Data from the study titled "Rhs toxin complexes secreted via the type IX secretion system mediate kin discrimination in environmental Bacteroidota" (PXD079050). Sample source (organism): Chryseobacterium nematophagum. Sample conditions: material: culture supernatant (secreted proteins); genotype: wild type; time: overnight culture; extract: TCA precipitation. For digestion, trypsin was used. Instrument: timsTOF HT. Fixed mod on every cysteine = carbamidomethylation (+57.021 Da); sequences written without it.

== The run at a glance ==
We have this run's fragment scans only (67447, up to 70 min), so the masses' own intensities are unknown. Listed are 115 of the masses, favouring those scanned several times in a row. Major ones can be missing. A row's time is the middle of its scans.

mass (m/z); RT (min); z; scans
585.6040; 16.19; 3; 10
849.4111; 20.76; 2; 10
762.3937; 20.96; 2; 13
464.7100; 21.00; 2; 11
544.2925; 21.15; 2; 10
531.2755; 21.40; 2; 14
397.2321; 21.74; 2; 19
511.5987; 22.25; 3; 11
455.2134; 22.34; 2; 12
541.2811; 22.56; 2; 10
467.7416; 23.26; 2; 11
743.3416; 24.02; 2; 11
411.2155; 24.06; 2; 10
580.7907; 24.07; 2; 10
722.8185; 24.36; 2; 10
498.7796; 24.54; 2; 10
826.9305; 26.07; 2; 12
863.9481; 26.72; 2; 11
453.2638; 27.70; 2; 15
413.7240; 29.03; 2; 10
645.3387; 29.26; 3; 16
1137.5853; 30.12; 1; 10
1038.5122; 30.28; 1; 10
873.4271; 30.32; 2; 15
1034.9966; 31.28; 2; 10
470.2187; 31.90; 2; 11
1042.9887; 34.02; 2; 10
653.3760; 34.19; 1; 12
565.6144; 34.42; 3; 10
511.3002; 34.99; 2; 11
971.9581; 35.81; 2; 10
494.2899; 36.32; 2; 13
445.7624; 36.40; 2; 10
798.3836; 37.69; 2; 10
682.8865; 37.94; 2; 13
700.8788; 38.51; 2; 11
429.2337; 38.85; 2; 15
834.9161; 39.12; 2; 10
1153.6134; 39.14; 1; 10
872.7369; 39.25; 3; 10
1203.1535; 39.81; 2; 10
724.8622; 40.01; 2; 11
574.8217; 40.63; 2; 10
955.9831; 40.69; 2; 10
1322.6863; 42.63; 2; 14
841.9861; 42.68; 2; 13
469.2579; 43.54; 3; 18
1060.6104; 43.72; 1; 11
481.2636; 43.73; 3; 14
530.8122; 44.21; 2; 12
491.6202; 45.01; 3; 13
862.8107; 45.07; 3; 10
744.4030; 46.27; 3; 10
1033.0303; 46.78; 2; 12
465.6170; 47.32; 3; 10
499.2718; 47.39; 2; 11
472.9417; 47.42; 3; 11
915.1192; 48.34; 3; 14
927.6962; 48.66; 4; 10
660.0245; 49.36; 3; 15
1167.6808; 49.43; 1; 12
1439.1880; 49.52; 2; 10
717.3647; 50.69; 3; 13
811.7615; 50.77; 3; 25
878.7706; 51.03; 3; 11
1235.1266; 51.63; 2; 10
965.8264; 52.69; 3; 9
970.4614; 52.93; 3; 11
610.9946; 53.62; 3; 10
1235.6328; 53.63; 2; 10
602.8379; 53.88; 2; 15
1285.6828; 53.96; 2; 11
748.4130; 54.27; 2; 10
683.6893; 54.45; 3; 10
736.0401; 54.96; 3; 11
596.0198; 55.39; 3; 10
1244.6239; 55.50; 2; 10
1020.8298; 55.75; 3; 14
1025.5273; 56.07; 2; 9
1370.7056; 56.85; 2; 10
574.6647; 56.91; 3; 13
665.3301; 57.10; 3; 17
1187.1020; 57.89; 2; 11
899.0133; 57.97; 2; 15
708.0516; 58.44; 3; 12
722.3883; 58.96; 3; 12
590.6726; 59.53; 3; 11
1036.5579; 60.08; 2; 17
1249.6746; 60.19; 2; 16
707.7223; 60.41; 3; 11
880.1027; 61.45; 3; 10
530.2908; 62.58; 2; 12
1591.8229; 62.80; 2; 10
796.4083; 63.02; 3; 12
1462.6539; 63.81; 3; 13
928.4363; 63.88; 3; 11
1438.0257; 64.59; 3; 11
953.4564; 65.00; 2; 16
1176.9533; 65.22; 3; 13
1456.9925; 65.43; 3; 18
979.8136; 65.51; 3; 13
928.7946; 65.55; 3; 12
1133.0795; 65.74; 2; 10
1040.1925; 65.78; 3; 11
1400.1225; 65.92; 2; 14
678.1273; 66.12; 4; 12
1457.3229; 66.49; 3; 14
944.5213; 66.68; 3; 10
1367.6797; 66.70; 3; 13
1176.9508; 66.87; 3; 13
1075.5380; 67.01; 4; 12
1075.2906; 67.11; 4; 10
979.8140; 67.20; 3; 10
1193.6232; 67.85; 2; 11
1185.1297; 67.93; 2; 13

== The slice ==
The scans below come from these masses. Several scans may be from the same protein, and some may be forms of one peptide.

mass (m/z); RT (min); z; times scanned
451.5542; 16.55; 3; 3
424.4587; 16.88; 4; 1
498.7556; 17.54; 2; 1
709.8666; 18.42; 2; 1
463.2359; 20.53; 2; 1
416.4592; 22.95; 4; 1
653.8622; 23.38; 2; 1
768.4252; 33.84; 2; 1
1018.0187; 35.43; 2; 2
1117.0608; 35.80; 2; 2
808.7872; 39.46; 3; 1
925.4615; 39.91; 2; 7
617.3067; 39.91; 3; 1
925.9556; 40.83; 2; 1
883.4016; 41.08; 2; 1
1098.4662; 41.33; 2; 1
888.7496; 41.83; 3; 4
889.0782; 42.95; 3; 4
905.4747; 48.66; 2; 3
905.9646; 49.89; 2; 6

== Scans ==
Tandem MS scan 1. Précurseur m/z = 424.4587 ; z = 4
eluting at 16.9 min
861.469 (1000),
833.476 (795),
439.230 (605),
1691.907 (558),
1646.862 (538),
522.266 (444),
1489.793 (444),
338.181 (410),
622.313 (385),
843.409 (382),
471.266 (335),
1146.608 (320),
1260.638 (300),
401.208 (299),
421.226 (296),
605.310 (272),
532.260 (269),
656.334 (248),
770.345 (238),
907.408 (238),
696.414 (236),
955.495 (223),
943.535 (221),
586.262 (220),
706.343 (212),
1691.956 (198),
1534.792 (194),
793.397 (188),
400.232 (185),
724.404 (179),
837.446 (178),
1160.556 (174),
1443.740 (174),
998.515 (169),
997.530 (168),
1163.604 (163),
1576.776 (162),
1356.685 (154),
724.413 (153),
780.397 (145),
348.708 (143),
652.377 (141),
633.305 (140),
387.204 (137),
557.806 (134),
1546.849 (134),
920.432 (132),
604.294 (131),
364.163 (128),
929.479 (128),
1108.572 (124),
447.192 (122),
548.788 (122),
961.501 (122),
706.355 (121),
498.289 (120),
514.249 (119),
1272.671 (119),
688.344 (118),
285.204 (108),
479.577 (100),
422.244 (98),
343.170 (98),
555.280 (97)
Peak annotations: 338.181 y2; 439.230 y3; 586.262 y4; 343.170 b3; 471.266 b4; 724.413 b7; 861.469 b8; 555.280 b10++; 421.226 y3-H2O; 522.266 y4-CH4SO; 770.345 y6-CH4SO; 907.408 y7-CH4SO; 1160.556 y10-CH4SO; 696.414 a7; 833.476 a8; 400.232 internal-DRK
Ranking:
  ADRKPGVHM(ox)TM(ox)TYR [99%]

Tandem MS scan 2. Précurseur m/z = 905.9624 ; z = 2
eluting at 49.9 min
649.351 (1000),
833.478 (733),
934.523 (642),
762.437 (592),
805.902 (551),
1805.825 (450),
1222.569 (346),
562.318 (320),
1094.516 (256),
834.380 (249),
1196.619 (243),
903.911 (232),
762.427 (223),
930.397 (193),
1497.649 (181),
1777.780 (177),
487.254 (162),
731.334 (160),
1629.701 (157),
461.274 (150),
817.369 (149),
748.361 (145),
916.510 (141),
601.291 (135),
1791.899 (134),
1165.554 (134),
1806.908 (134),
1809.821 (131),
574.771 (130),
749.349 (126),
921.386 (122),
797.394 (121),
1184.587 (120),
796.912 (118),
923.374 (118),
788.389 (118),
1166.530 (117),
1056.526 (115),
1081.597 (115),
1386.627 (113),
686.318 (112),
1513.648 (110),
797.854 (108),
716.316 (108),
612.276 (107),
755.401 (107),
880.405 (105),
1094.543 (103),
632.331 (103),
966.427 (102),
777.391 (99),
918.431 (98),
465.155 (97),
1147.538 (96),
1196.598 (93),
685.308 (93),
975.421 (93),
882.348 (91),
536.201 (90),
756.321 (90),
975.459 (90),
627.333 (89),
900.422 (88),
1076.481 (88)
Peak annotations: 487.254 y4; 601.291 y5; 716.316 y6; 1056.526 y9; 1184.587 y10; 649.351 y11++; 805.902 y14++; 627.333 b6; 755.401 b7; 748.361 y13-H2O++; 797.394 y14-NH3++
Ranking:
  SLPTDLQNLIN(deam)NPENK [70%]
  something unlisted [30%]

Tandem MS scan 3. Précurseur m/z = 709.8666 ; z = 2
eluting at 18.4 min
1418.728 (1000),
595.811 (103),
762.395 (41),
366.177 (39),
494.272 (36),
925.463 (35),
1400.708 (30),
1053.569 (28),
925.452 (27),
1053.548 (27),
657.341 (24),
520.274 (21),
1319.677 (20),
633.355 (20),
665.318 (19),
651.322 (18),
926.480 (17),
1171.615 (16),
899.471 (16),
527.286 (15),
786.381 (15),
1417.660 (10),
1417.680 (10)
Peak annotations: 520.274 y5; 633.355 y6; 762.395 y7; 925.463 y8; 1053.548 y9; 527.286 y9++; 595.811 y10++; 1319.677 y11; 366.177 b3; 494.272 b4; 657.341 b5; 786.381 b6; 899.471 b7; 651.322 y11-H2O++; 1418.728 parent
Ranking:
  VEHKYEITNTGK [99%]

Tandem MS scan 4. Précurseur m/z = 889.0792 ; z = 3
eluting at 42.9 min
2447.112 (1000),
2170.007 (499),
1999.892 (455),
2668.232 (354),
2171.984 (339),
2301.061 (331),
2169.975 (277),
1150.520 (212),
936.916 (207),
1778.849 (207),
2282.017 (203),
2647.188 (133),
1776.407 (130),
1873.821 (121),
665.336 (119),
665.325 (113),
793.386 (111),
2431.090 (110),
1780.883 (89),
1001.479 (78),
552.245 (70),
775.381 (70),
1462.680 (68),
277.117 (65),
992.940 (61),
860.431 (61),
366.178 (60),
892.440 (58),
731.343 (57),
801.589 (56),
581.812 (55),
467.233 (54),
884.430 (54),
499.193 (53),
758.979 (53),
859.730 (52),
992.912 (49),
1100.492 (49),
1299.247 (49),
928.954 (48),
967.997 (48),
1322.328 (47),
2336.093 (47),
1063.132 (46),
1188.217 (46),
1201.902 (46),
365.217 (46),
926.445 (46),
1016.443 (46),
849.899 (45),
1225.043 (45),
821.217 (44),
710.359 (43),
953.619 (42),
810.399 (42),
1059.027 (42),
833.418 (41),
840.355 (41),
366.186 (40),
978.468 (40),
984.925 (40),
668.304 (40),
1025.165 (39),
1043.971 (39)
Peak annotations: 581.812 y10++; 1462.680 y13; 936.916 y16++; 1150.520 y20++; 2447.112 y21; 366.178 b3; 552.245 b5; 665.325 b6; 793.386 b7; 665.336 y12-H2O++; 2282.017 y20-H2O; 775.381 b7-H2O
Ranking:
  AFFEGLQSCYDANNSEESKN(deam)IIK [35%]
  AFFEGLQSCYDANN(deam)SEESKNIIK [25%]
  AFFEGLQSCYDAN(deam)NSEESKNIIK [25%]
  something unlisted [15%]
These differ only in where the modification sits.

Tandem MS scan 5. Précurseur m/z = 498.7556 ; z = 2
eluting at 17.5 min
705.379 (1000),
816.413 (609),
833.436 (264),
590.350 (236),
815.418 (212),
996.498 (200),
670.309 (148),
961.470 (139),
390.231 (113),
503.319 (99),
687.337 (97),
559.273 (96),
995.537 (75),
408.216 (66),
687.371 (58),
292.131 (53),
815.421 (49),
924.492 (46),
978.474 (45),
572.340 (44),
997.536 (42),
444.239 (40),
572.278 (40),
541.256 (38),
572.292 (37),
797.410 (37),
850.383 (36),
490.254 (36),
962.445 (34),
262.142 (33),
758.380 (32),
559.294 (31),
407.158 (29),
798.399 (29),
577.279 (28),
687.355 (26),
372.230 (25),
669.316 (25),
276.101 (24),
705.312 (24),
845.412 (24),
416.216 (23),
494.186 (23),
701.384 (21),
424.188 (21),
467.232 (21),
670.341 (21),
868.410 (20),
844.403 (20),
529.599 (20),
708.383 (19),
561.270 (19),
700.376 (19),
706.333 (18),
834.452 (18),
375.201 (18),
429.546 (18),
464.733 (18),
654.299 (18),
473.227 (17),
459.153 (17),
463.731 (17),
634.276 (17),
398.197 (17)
Peak annotations: 262.142 y2; 390.231 y3; 503.319 y4; 590.350 y5; 705.379 y6; 833.436 y7; 292.131 b2; 407.158 b3; 494.186 b4; 850.383 b7; 372.230 y3-H2O; 572.340 y5-H2O; 687.371 y6-H2O; 815.421 y7-H2O; 816.413 y7-NH3; 408.216 y7-H2O++; 996.498 parent
Ranking:
  YQDSLKDK [99%]

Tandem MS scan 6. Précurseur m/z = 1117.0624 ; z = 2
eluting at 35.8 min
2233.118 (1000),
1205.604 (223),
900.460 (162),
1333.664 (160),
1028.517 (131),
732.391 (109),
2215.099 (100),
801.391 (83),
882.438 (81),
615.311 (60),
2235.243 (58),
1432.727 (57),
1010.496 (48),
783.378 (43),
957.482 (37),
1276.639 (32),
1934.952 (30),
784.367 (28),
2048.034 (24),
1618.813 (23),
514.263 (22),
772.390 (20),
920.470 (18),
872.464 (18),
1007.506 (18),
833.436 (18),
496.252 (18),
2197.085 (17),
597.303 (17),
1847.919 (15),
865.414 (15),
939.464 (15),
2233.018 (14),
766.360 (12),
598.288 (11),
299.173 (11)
Peak annotations: no assignments
Ranking: no reliable match

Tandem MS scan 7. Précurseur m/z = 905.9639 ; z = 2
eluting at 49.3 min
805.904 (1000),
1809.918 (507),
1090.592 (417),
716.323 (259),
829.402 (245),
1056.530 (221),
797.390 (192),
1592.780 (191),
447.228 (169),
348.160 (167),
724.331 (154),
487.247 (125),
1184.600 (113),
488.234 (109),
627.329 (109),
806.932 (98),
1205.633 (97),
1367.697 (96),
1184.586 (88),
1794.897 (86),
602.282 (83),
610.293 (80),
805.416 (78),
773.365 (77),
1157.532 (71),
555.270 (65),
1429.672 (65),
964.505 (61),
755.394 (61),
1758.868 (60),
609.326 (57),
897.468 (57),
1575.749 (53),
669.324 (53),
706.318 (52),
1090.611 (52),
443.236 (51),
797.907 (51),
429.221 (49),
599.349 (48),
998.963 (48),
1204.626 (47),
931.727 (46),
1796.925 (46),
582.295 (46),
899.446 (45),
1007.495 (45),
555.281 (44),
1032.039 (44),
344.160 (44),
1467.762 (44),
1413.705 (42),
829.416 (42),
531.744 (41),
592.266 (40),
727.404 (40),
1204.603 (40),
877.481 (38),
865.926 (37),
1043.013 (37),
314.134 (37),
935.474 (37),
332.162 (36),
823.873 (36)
Peak annotations: 487.247 y4; 602.282 y5; 716.323 y6; 829.402 y7; 1056.530 y9; 1184.586 y10; 805.904 y14++; 627.329 b6; 755.394 b7; 1592.780 y14-H2O; 797.390 y14-NH3++; 609.326 b6-H2O; 964.505 b9-H2O; 314.134 internal-PTD; 669.324 internal-PTDLQN
Ranking:
  SLPTDLQNLINN(deam)PENK [45%]
  SLPTDLQNLINNPEN(deam)K [35%]
  SLPTDLQNLIN(deam)NPENK [5%]
  something unlisted [15%]
These differ only in where the modification sits.

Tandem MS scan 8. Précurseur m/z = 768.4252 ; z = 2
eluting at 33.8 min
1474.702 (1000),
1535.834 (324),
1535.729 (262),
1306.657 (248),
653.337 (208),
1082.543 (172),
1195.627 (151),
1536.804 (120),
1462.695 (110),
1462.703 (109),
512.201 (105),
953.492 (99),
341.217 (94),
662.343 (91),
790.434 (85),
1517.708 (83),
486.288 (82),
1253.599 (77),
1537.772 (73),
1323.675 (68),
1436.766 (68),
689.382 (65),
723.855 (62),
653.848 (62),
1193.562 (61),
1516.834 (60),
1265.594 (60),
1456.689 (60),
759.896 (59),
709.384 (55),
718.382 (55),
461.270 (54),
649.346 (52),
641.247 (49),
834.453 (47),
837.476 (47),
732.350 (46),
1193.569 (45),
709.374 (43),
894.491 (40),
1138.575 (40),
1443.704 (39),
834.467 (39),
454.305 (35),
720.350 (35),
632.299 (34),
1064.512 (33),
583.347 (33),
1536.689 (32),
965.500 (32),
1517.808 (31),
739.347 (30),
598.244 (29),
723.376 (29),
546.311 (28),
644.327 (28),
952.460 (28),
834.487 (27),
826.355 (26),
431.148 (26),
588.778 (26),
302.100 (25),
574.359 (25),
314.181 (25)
Peak annotations: 461.270 y4; 574.359 y5; 689.382 y6; 790.434 y7; 953.492 y8; 1082.543 y9; 1195.627 y10; 1323.675 y11; 662.343 y11++; 1436.766 y12; 341.217 b3; 454.305 b4; 583.347 b5; 1064.512 y9-H2O; 1306.657 y11-NH3; 653.337 y11-H2O++; 759.896 parent-NH3++; 1535.834 parent
Ranking:
  VIQLEYTDLKGEK [99%]

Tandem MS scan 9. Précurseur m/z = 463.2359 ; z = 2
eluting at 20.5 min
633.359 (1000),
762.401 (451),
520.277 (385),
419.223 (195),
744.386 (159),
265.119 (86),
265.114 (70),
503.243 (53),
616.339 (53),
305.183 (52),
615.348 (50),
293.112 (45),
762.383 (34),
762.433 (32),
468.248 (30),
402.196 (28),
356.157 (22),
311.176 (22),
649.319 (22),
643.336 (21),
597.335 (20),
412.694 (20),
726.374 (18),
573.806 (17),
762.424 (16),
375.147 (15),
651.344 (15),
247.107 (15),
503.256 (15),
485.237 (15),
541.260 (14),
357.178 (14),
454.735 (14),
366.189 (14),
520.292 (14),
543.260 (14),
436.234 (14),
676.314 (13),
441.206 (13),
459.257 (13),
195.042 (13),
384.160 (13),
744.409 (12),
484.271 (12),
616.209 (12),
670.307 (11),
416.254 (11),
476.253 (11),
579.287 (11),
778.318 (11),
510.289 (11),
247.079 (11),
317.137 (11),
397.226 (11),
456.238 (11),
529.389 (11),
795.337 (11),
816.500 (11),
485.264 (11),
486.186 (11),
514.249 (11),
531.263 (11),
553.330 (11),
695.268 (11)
Compared with scan 3, this peptide measures about 493.26 Da lighter. The peaks in common include scan 3's y5, y6 and y7. Shifted by that mass: that scan's b6 to 293.112 (b2 here).
Peak annotations: 305.183 y3; 419.223 y4; 520.277 y5; 633.359 y6; 762.401 y7; 293.112 b2; 402.196 y4-NH3; 503.243 y5-NH3; 615.348 y6-H2O; 616.339 y6-NH3; 744.386 y7-H2O; 265.119 a2
Ranking:
  YEITNTGK [99%]

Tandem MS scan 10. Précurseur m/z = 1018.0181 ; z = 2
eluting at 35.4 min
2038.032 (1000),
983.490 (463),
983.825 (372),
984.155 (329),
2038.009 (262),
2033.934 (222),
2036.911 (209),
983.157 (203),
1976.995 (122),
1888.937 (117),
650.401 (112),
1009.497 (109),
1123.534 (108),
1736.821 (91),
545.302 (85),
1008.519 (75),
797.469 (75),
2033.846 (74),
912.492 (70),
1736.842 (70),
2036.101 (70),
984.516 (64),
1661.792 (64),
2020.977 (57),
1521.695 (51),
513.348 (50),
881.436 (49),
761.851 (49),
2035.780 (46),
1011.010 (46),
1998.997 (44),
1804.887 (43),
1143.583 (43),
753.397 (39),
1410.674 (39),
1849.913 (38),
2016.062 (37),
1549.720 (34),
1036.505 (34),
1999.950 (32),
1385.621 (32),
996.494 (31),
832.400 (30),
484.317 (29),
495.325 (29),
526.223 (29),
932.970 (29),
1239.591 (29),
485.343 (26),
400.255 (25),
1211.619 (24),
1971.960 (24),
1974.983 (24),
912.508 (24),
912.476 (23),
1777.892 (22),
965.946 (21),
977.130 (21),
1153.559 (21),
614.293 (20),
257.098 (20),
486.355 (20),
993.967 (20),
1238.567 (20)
Peak annotations: 545.302 y5; 1036.505 y9; 1123.534 y10; 1238.567 y11; 1385.621 y12; 761.851 y13++; 1736.821 y15; 1849.913 y16; 400.255 b4; 513.348 b5; 650.401 b6; 797.469 b7; 912.492 b8; 1661.792 b15; 1888.937 b17; 495.325 b5-H2O; 485.343 a5; 1009.497 parent-NH3++
Ranking:
  GKITLHFDSTNFEGNVQK [99%]

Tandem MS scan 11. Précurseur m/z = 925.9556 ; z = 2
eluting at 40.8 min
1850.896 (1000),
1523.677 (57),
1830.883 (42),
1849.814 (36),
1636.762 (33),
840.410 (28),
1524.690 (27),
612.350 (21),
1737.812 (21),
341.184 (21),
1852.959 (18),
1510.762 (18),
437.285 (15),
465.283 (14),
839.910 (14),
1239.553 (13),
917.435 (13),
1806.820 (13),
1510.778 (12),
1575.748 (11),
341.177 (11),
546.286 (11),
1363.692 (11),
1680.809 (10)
Peak annotations: 546.286 y5; 1239.553 y11; 1523.677 y13; 1636.762 y14; 1737.812 y15; 465.283 b4; 612.350 b5; 1575.748 b14; 437.285 a4; 917.435 parent-NH3++; 1850.896 parent; 1524.690 y13 M+1
Ranking:
  ITLHFDSTNFEGNVQ(deam)K [80%]
  something unlisted [20%]

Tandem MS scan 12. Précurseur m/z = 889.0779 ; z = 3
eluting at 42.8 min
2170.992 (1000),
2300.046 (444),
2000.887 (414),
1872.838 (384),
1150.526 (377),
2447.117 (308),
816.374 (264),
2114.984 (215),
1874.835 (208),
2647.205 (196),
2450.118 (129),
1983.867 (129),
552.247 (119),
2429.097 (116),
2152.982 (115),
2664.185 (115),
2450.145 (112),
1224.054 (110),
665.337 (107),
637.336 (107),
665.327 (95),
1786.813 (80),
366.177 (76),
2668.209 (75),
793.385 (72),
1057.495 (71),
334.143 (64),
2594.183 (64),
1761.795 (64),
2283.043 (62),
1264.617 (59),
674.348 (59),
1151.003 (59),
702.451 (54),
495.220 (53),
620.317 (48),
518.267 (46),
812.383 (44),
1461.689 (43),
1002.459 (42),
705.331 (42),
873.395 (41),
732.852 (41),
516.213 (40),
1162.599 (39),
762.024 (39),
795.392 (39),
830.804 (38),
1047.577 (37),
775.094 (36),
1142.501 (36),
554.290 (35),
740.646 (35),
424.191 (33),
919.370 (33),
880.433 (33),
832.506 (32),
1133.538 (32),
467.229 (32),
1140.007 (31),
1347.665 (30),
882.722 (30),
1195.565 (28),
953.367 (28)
Peak annotations: 702.451 y6; 1047.577 y9; 1162.599 y10; 1347.665 y12; 674.348 y12++; 1872.838 y16; 2000.887 y17; 1057.495 y18++; 2170.992 y19; 2300.046 y20; 1150.526 y20++; 2447.117 y21; 1224.054 y21++; 816.374 y21+++; 2594.183 y22; 366.177 b3; 495.220 b4; 552.247 b5; 665.327 b6; 793.385 b7; 880.433 b8; 665.337 y12-H2O++; 1983.867 y17-NH3; 2152.982 y19-H2O; 2283.043 y20-NH3; 2429.097 y21-H2O; 467.229 a4; 637.336 a6; 334.143 internal-FEG; 424.191 internal-FFE
Ranking:
  AFFEGLQSCYDANN(deam)SEESKNIIK [95%]

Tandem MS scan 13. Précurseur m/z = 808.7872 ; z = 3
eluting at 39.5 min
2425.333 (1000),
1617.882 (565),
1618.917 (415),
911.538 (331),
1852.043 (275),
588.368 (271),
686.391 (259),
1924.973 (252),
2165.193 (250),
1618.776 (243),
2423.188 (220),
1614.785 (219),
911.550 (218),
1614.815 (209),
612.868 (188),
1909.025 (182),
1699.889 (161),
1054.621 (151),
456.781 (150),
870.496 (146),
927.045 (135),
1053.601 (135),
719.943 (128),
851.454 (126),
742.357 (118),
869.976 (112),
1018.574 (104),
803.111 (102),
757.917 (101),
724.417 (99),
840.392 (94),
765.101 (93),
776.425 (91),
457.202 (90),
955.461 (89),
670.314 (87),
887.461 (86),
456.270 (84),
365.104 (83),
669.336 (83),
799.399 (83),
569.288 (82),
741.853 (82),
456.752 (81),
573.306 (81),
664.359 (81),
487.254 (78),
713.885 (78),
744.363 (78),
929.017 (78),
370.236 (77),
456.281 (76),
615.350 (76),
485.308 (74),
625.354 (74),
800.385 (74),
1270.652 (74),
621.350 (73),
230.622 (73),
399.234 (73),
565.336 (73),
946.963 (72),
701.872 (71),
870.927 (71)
Peak annotations: 911.538 y8; 456.270 y8++; 1053.601 y10; 1852.043 y19; 1018.574 y21++; 2165.193 y22; 765.101 y23+++; 573.306 b5; 686.391 b6; 869.976 b18++; 399.234 y7-NH3++; 803.111 parent-NH3+++
Ranking:
  MKEALLSTNGGVGIAAPQVGINRK [90%]

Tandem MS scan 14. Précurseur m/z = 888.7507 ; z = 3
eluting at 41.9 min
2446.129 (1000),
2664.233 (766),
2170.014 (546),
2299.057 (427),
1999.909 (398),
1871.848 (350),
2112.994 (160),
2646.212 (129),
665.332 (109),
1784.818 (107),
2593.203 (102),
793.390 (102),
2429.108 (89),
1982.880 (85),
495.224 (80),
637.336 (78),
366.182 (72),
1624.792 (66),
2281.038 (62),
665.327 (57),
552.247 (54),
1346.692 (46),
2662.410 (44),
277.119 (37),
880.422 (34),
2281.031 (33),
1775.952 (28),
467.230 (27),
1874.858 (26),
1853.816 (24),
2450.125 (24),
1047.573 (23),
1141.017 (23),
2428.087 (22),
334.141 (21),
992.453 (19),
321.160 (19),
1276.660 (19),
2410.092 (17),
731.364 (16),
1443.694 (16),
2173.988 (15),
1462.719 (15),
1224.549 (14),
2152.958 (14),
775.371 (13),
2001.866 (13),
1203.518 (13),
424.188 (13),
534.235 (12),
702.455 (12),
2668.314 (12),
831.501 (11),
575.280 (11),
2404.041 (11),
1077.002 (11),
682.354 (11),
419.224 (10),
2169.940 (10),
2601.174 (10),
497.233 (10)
Relative to scan 12, this peptide measures about 0.98 Da lighter. Shared peaks include that scan's b3, b4, b5, b6, b7, b8, y6 and y9. Moved by the same mass: scan 12's y12 to 1346.692, y16 to 1871.848, y17 to 1999.909, y19 to 2170.014, y20 to 2299.057.
Peak annotations: 702.455 y6; 831.501 y7; 1047.573 y9; 1346.692 y12; 731.364 y13++; 1624.792 y14; 1784.818 y15; 1871.848 y16; 1999.909 y17; 2112.994 y18; 2170.014 y19; 2299.057 y20; 2446.129 y21; 2593.203 y22; 366.182 b3; 495.224 b4; 552.247 b5; 665.327 b6; 793.390 b7; 880.422 b8; 1203.518 b10; 665.332 y12-NH3++; 1982.880 y17-NH3; 1077.002 y19-NH3++; 2281.038 y20-H2O; 1141.017 y20-H2O++; 2429.108 y21-NH3; 534.235 b5-H2O; 467.230 a4; 637.336 a6; 2664.233 parent; 277.119 internal-FE; 334.141 internal-FEG; 424.188 internal-FFE
Ranking:
  AFFEGLQSCYDANNSEESKNIIK [99%]

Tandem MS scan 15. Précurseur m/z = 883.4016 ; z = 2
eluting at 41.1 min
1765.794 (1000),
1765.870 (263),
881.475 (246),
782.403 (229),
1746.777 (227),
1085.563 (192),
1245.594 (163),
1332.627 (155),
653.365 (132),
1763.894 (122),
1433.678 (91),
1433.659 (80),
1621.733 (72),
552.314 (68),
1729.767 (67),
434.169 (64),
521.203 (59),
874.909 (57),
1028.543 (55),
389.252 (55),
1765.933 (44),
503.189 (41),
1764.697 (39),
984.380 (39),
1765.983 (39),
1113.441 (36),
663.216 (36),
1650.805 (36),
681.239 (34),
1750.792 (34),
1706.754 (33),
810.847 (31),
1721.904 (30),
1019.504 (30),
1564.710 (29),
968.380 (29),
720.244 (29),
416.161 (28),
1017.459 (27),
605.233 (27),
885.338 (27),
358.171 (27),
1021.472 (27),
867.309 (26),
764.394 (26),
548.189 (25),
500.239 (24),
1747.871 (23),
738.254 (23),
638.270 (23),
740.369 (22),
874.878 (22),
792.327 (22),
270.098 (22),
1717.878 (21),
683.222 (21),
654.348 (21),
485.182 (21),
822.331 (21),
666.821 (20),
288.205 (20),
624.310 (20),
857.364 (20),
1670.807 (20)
Peak annotations: 288.205 y2; 389.252 y3; 552.314 y4; 653.365 y5; 782.403 y6; 881.475 y7; 1028.543 y8; 1085.563 y9; 1245.594 y10; 1332.627 y11; 666.821 y11++; 1433.678 y12; 1564.710 y13; 1621.733 y14; 434.169 b5; 521.203 b6; 681.239 b7; 738.254 b8; 885.338 b9; 984.380 b10; 1113.441 b11; 764.394 y6-H2O; 416.161 b5-H2O; 503.189 b6-H2O; 663.216 b7-H2O; 720.244 b8-H2O; 867.309 b9-H2O; 874.878 parent-NH3++; 1765.794 parent
Ranking:
  GSGMTSCGFVETYTIR [99%]

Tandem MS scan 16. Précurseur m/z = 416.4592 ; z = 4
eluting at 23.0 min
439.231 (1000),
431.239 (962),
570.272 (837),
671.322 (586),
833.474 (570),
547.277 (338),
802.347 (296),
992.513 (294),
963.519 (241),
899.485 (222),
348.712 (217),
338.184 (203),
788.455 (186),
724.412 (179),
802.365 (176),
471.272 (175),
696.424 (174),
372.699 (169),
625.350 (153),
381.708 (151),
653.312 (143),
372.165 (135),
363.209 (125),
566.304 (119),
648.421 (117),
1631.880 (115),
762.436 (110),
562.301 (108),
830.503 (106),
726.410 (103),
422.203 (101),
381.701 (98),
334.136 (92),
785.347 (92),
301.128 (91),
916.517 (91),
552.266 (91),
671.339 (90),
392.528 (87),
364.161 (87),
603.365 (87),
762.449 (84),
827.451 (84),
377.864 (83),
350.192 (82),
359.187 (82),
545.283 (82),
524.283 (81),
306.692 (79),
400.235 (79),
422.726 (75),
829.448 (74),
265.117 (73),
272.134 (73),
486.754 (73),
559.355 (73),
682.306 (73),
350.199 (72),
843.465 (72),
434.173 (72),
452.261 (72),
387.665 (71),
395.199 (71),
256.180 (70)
Compared with scan 1, the neutral mass is about 32.00 Da lighter. Recurring here: scan 1's b4, b7, y2 and y3.
Peak annotations: 338.184 y2; 439.231 y3; 570.272 y4; 671.322 y5; 802.365 y6; 471.272 b4; 625.350 b6; 724.412 b7; 431.239 b8++; 992.513 b9; 422.203 y3-NH3; 552.266 y4-H2O; 653.312 y5-H2O; 843.465 b8-H2O; 422.726 b8-NH3++; 272.134 internal-DR; 400.235 internal-DRK
Ranking:
  ADRKPGVHMTMTYR [99%]

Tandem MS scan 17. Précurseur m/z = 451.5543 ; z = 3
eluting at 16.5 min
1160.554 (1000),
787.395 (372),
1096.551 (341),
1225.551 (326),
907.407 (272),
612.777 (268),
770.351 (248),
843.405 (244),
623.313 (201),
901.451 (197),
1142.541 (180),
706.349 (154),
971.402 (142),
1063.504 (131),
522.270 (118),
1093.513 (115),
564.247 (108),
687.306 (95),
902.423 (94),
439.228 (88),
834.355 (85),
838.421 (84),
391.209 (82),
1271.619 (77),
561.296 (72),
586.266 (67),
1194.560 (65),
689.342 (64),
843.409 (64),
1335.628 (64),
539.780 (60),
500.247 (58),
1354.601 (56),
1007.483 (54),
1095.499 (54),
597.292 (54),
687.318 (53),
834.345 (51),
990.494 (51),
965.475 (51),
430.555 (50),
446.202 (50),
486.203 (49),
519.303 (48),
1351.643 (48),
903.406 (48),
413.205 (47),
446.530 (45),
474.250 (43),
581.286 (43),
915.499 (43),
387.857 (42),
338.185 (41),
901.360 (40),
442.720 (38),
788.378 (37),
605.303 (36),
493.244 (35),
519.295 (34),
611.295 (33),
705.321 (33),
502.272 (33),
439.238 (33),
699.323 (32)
Relative to scan 1, the neutral mass is about 342.16 Da lighter. Shared peaks include that scan's y2, y3 and y4. Shifted by that mass: that scan's b8 to 519.303 (b5 here).
Peak annotations: 338.185 y2; 439.228 y3; 586.266 y4; 687.318 y5; 834.345 y6; 971.402 y7; 486.203 y7++; 564.247 y9++; 612.777 y10++; 519.303 b5; 623.313 y5-CH4SO; 770.351 y6-CH4SO; 907.407 y7-CH4SO; 1160.554 y10-CH4SO; 502.272 b5-NH3
Ranking:
  KPGVHM(ox)TM(ox)TYR [90%]

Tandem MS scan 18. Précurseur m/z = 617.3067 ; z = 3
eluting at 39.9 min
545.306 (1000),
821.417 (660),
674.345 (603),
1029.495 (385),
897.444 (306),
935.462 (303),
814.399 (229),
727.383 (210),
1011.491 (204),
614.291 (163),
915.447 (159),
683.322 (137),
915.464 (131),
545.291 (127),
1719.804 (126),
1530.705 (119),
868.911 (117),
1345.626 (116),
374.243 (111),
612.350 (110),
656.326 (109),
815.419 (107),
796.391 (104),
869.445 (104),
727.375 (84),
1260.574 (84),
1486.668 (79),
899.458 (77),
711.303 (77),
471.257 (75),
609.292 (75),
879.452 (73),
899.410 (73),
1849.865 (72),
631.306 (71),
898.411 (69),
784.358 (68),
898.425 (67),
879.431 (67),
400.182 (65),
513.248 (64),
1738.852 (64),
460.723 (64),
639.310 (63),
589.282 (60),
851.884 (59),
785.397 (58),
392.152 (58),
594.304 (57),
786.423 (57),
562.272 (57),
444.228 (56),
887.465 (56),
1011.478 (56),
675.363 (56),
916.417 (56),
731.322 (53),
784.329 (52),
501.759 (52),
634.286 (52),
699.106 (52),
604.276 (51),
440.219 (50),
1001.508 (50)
Relative to scan 10, the neutral mass is about 185.12 Da lighter. The peaks in common include that scan's y5. Shifted by that mass: scan 10's b7 to 612.350 (b5 here), b8 to 727.375 (b6 here).
Peak annotations: 374.243 y3; 545.306 y5; 674.345 y6; 821.417 y7; 935.462 y8; 562.272 y10++; 868.911 y15++; 612.350 b5; 727.375 b6; 814.399 b7; 915.464 b8; 1029.495 b9; 471.257 y4-NH3; 656.326 y6-H2O; 1719.804 y15-NH3; 796.391 b7-H2O; 897.444 b8-H2O; 1011.491 b9-H2O; 1345.626 b12-NH3; 887.465 a8; 1001.508 a9; 400.182 internal-EGNV; 513.248 internal-LHFD
Ranking:
  ITLHFDSTNFEGNVQK [99%]

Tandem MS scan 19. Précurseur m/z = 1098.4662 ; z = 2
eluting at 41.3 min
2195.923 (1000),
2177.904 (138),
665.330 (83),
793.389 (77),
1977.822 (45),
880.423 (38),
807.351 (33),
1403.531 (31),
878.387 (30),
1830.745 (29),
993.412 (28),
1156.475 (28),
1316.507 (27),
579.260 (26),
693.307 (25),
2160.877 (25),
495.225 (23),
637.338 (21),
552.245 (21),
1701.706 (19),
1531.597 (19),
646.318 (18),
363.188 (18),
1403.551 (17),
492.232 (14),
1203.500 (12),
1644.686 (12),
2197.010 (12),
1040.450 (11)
Against scan 14, the neutral mass is about 468.31 Da lighter. Recurring here: scan 14's b4, b5, b6, b7 and b8. Moved by the same mass: scan 14's y7 to 363.188 (y3 here), y9 to 579.260 (y5 here), y12 to 878.387 (y8 here), y14 to 1156.475 (y10 here), y15 to 1316.507 (y11 here).
Peak annotations: 363.188 y3; 492.232 y4; 579.260 y5; 693.307 y6; 807.351 y7; 878.387 y8; 993.412 y9; 1156.475 y10; 1316.507 y11; 1403.531 y12; 1531.597 y13; 1644.686 y14; 1701.706 y15; 1830.745 y16; 1977.822 y17; 495.225 b4; 552.245 b5; 665.330 b6; 793.389 b7; 880.423 b8; 1040.450 b9; 637.338 a6; 2195.923 parent
Ranking:
  AFFEGLQSCYDANNSEESK [99%]

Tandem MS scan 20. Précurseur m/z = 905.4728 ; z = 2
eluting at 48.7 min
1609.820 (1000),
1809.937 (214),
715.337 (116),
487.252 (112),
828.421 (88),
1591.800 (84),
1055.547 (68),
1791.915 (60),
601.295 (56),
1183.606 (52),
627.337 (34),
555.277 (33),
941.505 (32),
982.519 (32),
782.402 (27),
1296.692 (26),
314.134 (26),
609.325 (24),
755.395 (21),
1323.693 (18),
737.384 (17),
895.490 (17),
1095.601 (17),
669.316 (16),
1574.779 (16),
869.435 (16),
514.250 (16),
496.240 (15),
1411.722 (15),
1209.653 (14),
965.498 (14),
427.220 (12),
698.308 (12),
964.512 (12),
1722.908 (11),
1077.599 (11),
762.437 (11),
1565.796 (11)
Peak annotations: 487.252 y4; 601.295 y5; 715.337 y6; 828.421 y7; 941.505 y8; 1055.547 y9; 1183.606 y10; 1296.692 y11; 1411.722 y12; 1609.820 y14; 1722.908 y15; 514.250 b5; 627.337 b6; 755.395 b7; 869.435 b8; 982.519 b9; 1095.601 b10; 1209.653 b11; 1323.693 b12; 698.308 y6-NH3; 1591.800 y14-H2O; 496.240 b5-H2O; 609.325 b6-H2O; 737.384 b7-H2O; 964.512 b9-H2O; 965.498 b9-NH3; 1077.599 b10-H2O; 1809.937 parent; 314.134 internal-PTD; 427.220 internal-LPTD; 555.277 internal-PTDLQ; 669.316 internal-PTDLQN
Ranking:
  SLPTDLQNLINNPENK [99%]

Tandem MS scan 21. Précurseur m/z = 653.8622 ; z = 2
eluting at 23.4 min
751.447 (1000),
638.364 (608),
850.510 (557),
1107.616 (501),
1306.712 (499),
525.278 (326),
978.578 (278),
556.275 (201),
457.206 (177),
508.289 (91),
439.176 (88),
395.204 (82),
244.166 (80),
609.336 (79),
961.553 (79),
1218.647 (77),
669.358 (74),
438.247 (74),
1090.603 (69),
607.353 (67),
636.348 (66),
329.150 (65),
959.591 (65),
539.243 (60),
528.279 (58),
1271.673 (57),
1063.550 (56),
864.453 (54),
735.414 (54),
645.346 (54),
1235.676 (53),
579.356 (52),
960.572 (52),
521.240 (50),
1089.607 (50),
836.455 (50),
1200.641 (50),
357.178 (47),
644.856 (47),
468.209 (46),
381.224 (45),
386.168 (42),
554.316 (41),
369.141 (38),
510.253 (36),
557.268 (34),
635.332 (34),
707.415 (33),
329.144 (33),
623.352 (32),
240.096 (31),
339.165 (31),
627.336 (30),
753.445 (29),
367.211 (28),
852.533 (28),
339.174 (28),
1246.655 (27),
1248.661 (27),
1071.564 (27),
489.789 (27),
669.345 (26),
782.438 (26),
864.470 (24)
Peak annotations: 244.166 y2; 381.224 y3; 438.247 y4; 525.278 y5; 638.364 y6; 751.447 y7; 850.510 y8; 978.578 y9; 489.789 y9++; 1107.616 y10; 554.316 y10++; 1235.676 y11; 329.144 b3; 457.206 b4; 556.275 b5; 669.358 b6; 782.438 b7; 1063.550 b10; 960.572 y9-H2O; 961.553 y9-NH3; 1089.607 y10-H2O; 1090.603 y10-NH3; 1218.647 y11-NH3; 609.336 y11-H2O++; 539.243 b5-NH3; 528.279 a5; 644.856 parent-H2O++; 645.346 parent-NH3++; 1306.712 parent; 339.165 internal-EQV-H2O; 357.178 internal-EQV; 386.168 internal-QEQ; 395.204 internal-LSGH
Ranking:
  AQEQVILSGHPK [99%]

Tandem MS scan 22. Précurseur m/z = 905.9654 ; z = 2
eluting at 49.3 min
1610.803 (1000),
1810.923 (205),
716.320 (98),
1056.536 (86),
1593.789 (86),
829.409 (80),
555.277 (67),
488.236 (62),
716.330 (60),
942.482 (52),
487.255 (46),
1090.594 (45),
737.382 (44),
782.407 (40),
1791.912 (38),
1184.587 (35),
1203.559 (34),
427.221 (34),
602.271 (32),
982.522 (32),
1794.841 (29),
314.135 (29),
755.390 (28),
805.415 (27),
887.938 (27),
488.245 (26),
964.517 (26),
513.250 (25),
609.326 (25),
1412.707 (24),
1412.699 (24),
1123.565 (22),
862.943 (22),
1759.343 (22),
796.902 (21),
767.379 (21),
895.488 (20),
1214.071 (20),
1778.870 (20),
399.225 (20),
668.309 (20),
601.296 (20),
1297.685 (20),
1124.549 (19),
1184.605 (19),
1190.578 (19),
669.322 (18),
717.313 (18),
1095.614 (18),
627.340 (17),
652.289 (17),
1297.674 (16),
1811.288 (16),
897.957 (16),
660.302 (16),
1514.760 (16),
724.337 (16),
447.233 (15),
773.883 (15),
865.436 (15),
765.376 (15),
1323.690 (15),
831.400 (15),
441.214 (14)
Relative to scan 20, the neutral mass is about 0.99 Da heavier. Shared peaks include scan 20's b6, b7, b9, b10 and b12. Shifted by that mass: scan 20's y4 to 488.236, y5 to 602.271, y6 to 716.320, y7 to 829.409, y8 to 942.482.
Peak annotations: 488.236 y4; 602.271 y5; 716.320 y6; 829.409 y7; 942.482 y8; 1056.536 y9; 1184.587 y10; 1297.674 y11; 1412.699 y12; 1610.803 y14; 399.225 b4; 627.340 b6; 755.390 b7; 982.522 b9; 1095.614 b10; 1323.690 b12; 1593.789 y14-NH3; 796.902 y14-H2O++; 609.326 b6-H2O; 737.382 b7-H2O; 964.517 b9-H2O; 1810.923 parent; 314.135 internal-PTD; 427.221 internal-LPTD; 555.277 internal-PTDLQ; 669.322 internal-PTDLQN
Ranking:
  SLPTDLQNLINNPEN(deam)K [80%]
  SLPTDLQNLIN(deam)NPENK [15%]
These differ only in where the modification sits.

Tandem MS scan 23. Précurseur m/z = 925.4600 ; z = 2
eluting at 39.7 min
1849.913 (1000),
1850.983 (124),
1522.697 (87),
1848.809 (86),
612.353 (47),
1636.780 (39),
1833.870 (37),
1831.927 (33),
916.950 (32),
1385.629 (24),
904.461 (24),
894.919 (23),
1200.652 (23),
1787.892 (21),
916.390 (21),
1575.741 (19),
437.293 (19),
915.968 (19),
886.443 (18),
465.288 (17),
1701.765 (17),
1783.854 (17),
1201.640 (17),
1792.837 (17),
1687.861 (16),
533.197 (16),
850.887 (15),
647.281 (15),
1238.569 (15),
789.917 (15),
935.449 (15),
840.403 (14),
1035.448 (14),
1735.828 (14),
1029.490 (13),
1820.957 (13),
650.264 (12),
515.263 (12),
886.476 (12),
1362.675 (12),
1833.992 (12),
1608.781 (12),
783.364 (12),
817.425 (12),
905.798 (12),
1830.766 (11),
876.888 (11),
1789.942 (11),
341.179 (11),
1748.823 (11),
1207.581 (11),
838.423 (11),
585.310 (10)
The same neutral mass as scan 18, at another charge and at about the same time. The peaks in common include that scan's b5, b9 and y8.
Peak annotations: 935.449 y8; 1238.569 y11; 1385.629 y12; 1522.697 y13; 465.288 b4; 612.353 b5; 1029.490 b9; 515.263 b9++; 1575.741 b14; 916.950 parent-NH3++; 1849.913 parent
Ranking:
  ITLHFDSTNFEGNVQK [90%]

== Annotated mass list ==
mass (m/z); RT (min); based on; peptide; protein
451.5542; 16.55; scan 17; KPGVHM(ox)TM(ox)TYR; Uncharacterized protein (A0A3M7L8Y0)
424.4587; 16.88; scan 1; ADRKPGVHM(ox)TM(ox)TYR; Uncharacterized protein (A0A3M7L8Y0)
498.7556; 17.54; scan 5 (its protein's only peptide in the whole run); YQDSLKDK; purE (rests on one peptide)
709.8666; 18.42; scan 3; VEHKYEITNTGK; DUF1573 domain-containing protein (A0A3M7L889)
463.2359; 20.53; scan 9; YEITNTGK; DUF1573 domain-containing protein (A0A3M7L889)
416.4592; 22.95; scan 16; ADRKPGVHMTMTYR; Uncharacterized protein (A0A3M7L8Y0)
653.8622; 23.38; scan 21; AQEQVILSGHPK; DUF1573 domain-containing protein (A0A3M7L889)
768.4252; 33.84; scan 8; VIQLEYTDLKGEK; def
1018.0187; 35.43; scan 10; GKITLHFDSTNFEGNVQK; DUF1573 domain-containing protein (A0A3M7L889)
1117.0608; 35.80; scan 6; unassigned; -
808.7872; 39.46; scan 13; MKEALLSTNGGVGIAAPQVGINRK; def
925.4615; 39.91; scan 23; ITLHFDSTNFEGNVQK; DUF1573 domain-containing protein (A0A3M7L889)
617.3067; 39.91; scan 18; ITLHFDSTNFEGNVQK; DUF1573 domain-containing protein (A0A3M7L889)
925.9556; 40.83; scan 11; ITLHFDSTNFEGNVQ(deam)K (uncertain); DUF1573 domain-containing protein (A0A3M7L889), if the peptide is right
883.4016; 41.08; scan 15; GSGMTSCGFVETYTIR; Uncharacterized protein (A0A3M7L8Y0)
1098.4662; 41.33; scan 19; AFFEGLQSCYDANNSEESK; Uncharacterized protein (A0A3M7L8Y0)
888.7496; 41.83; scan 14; AFFEGLQSCYDANNSEESKNIIK; Uncharacterized protein (A0A3M7L8Y0)
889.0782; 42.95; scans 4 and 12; AFFEGLQSCYDANN(deam)SEESKNIIK; Uncharacterized protein (A0A3M7L8Y0)
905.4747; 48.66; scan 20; SLPTDLQNLINNPENK; Uncharacterized protein (A0A3M7L8Y0)
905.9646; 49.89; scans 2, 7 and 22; SLPTDLQNLINNPEN(deam)K (site uncertain); Uncharacterized protein (A0A3M7L8Y0)

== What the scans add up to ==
- Scans 1, 4, 7, 12, 14, 15, 16, 17, 19, 20 and 22: 6 peptides of Uncharacterized protein (D1632_12735, A0A3M7L8Y0). These scans cover residues 147-162, 187-200 and 277-315 of its 635 residues. Scan 2 may belong here too.
- Scans 3, 9, 10, 18, 21 and 23: 5 peptides of DUF1573 domain-containing protein (D1632_17555, A0A3M7L889). These scans cover residues 27-38, 86-97 and 127-144 of its 167 residues. Scan 11 may belong here too.
- Scans 8 and 13: 2 peptides of Peptide deformylase-like (def, A0A3M7L718). These scans cover residues 72-95 and 146-158 of its 209 residues.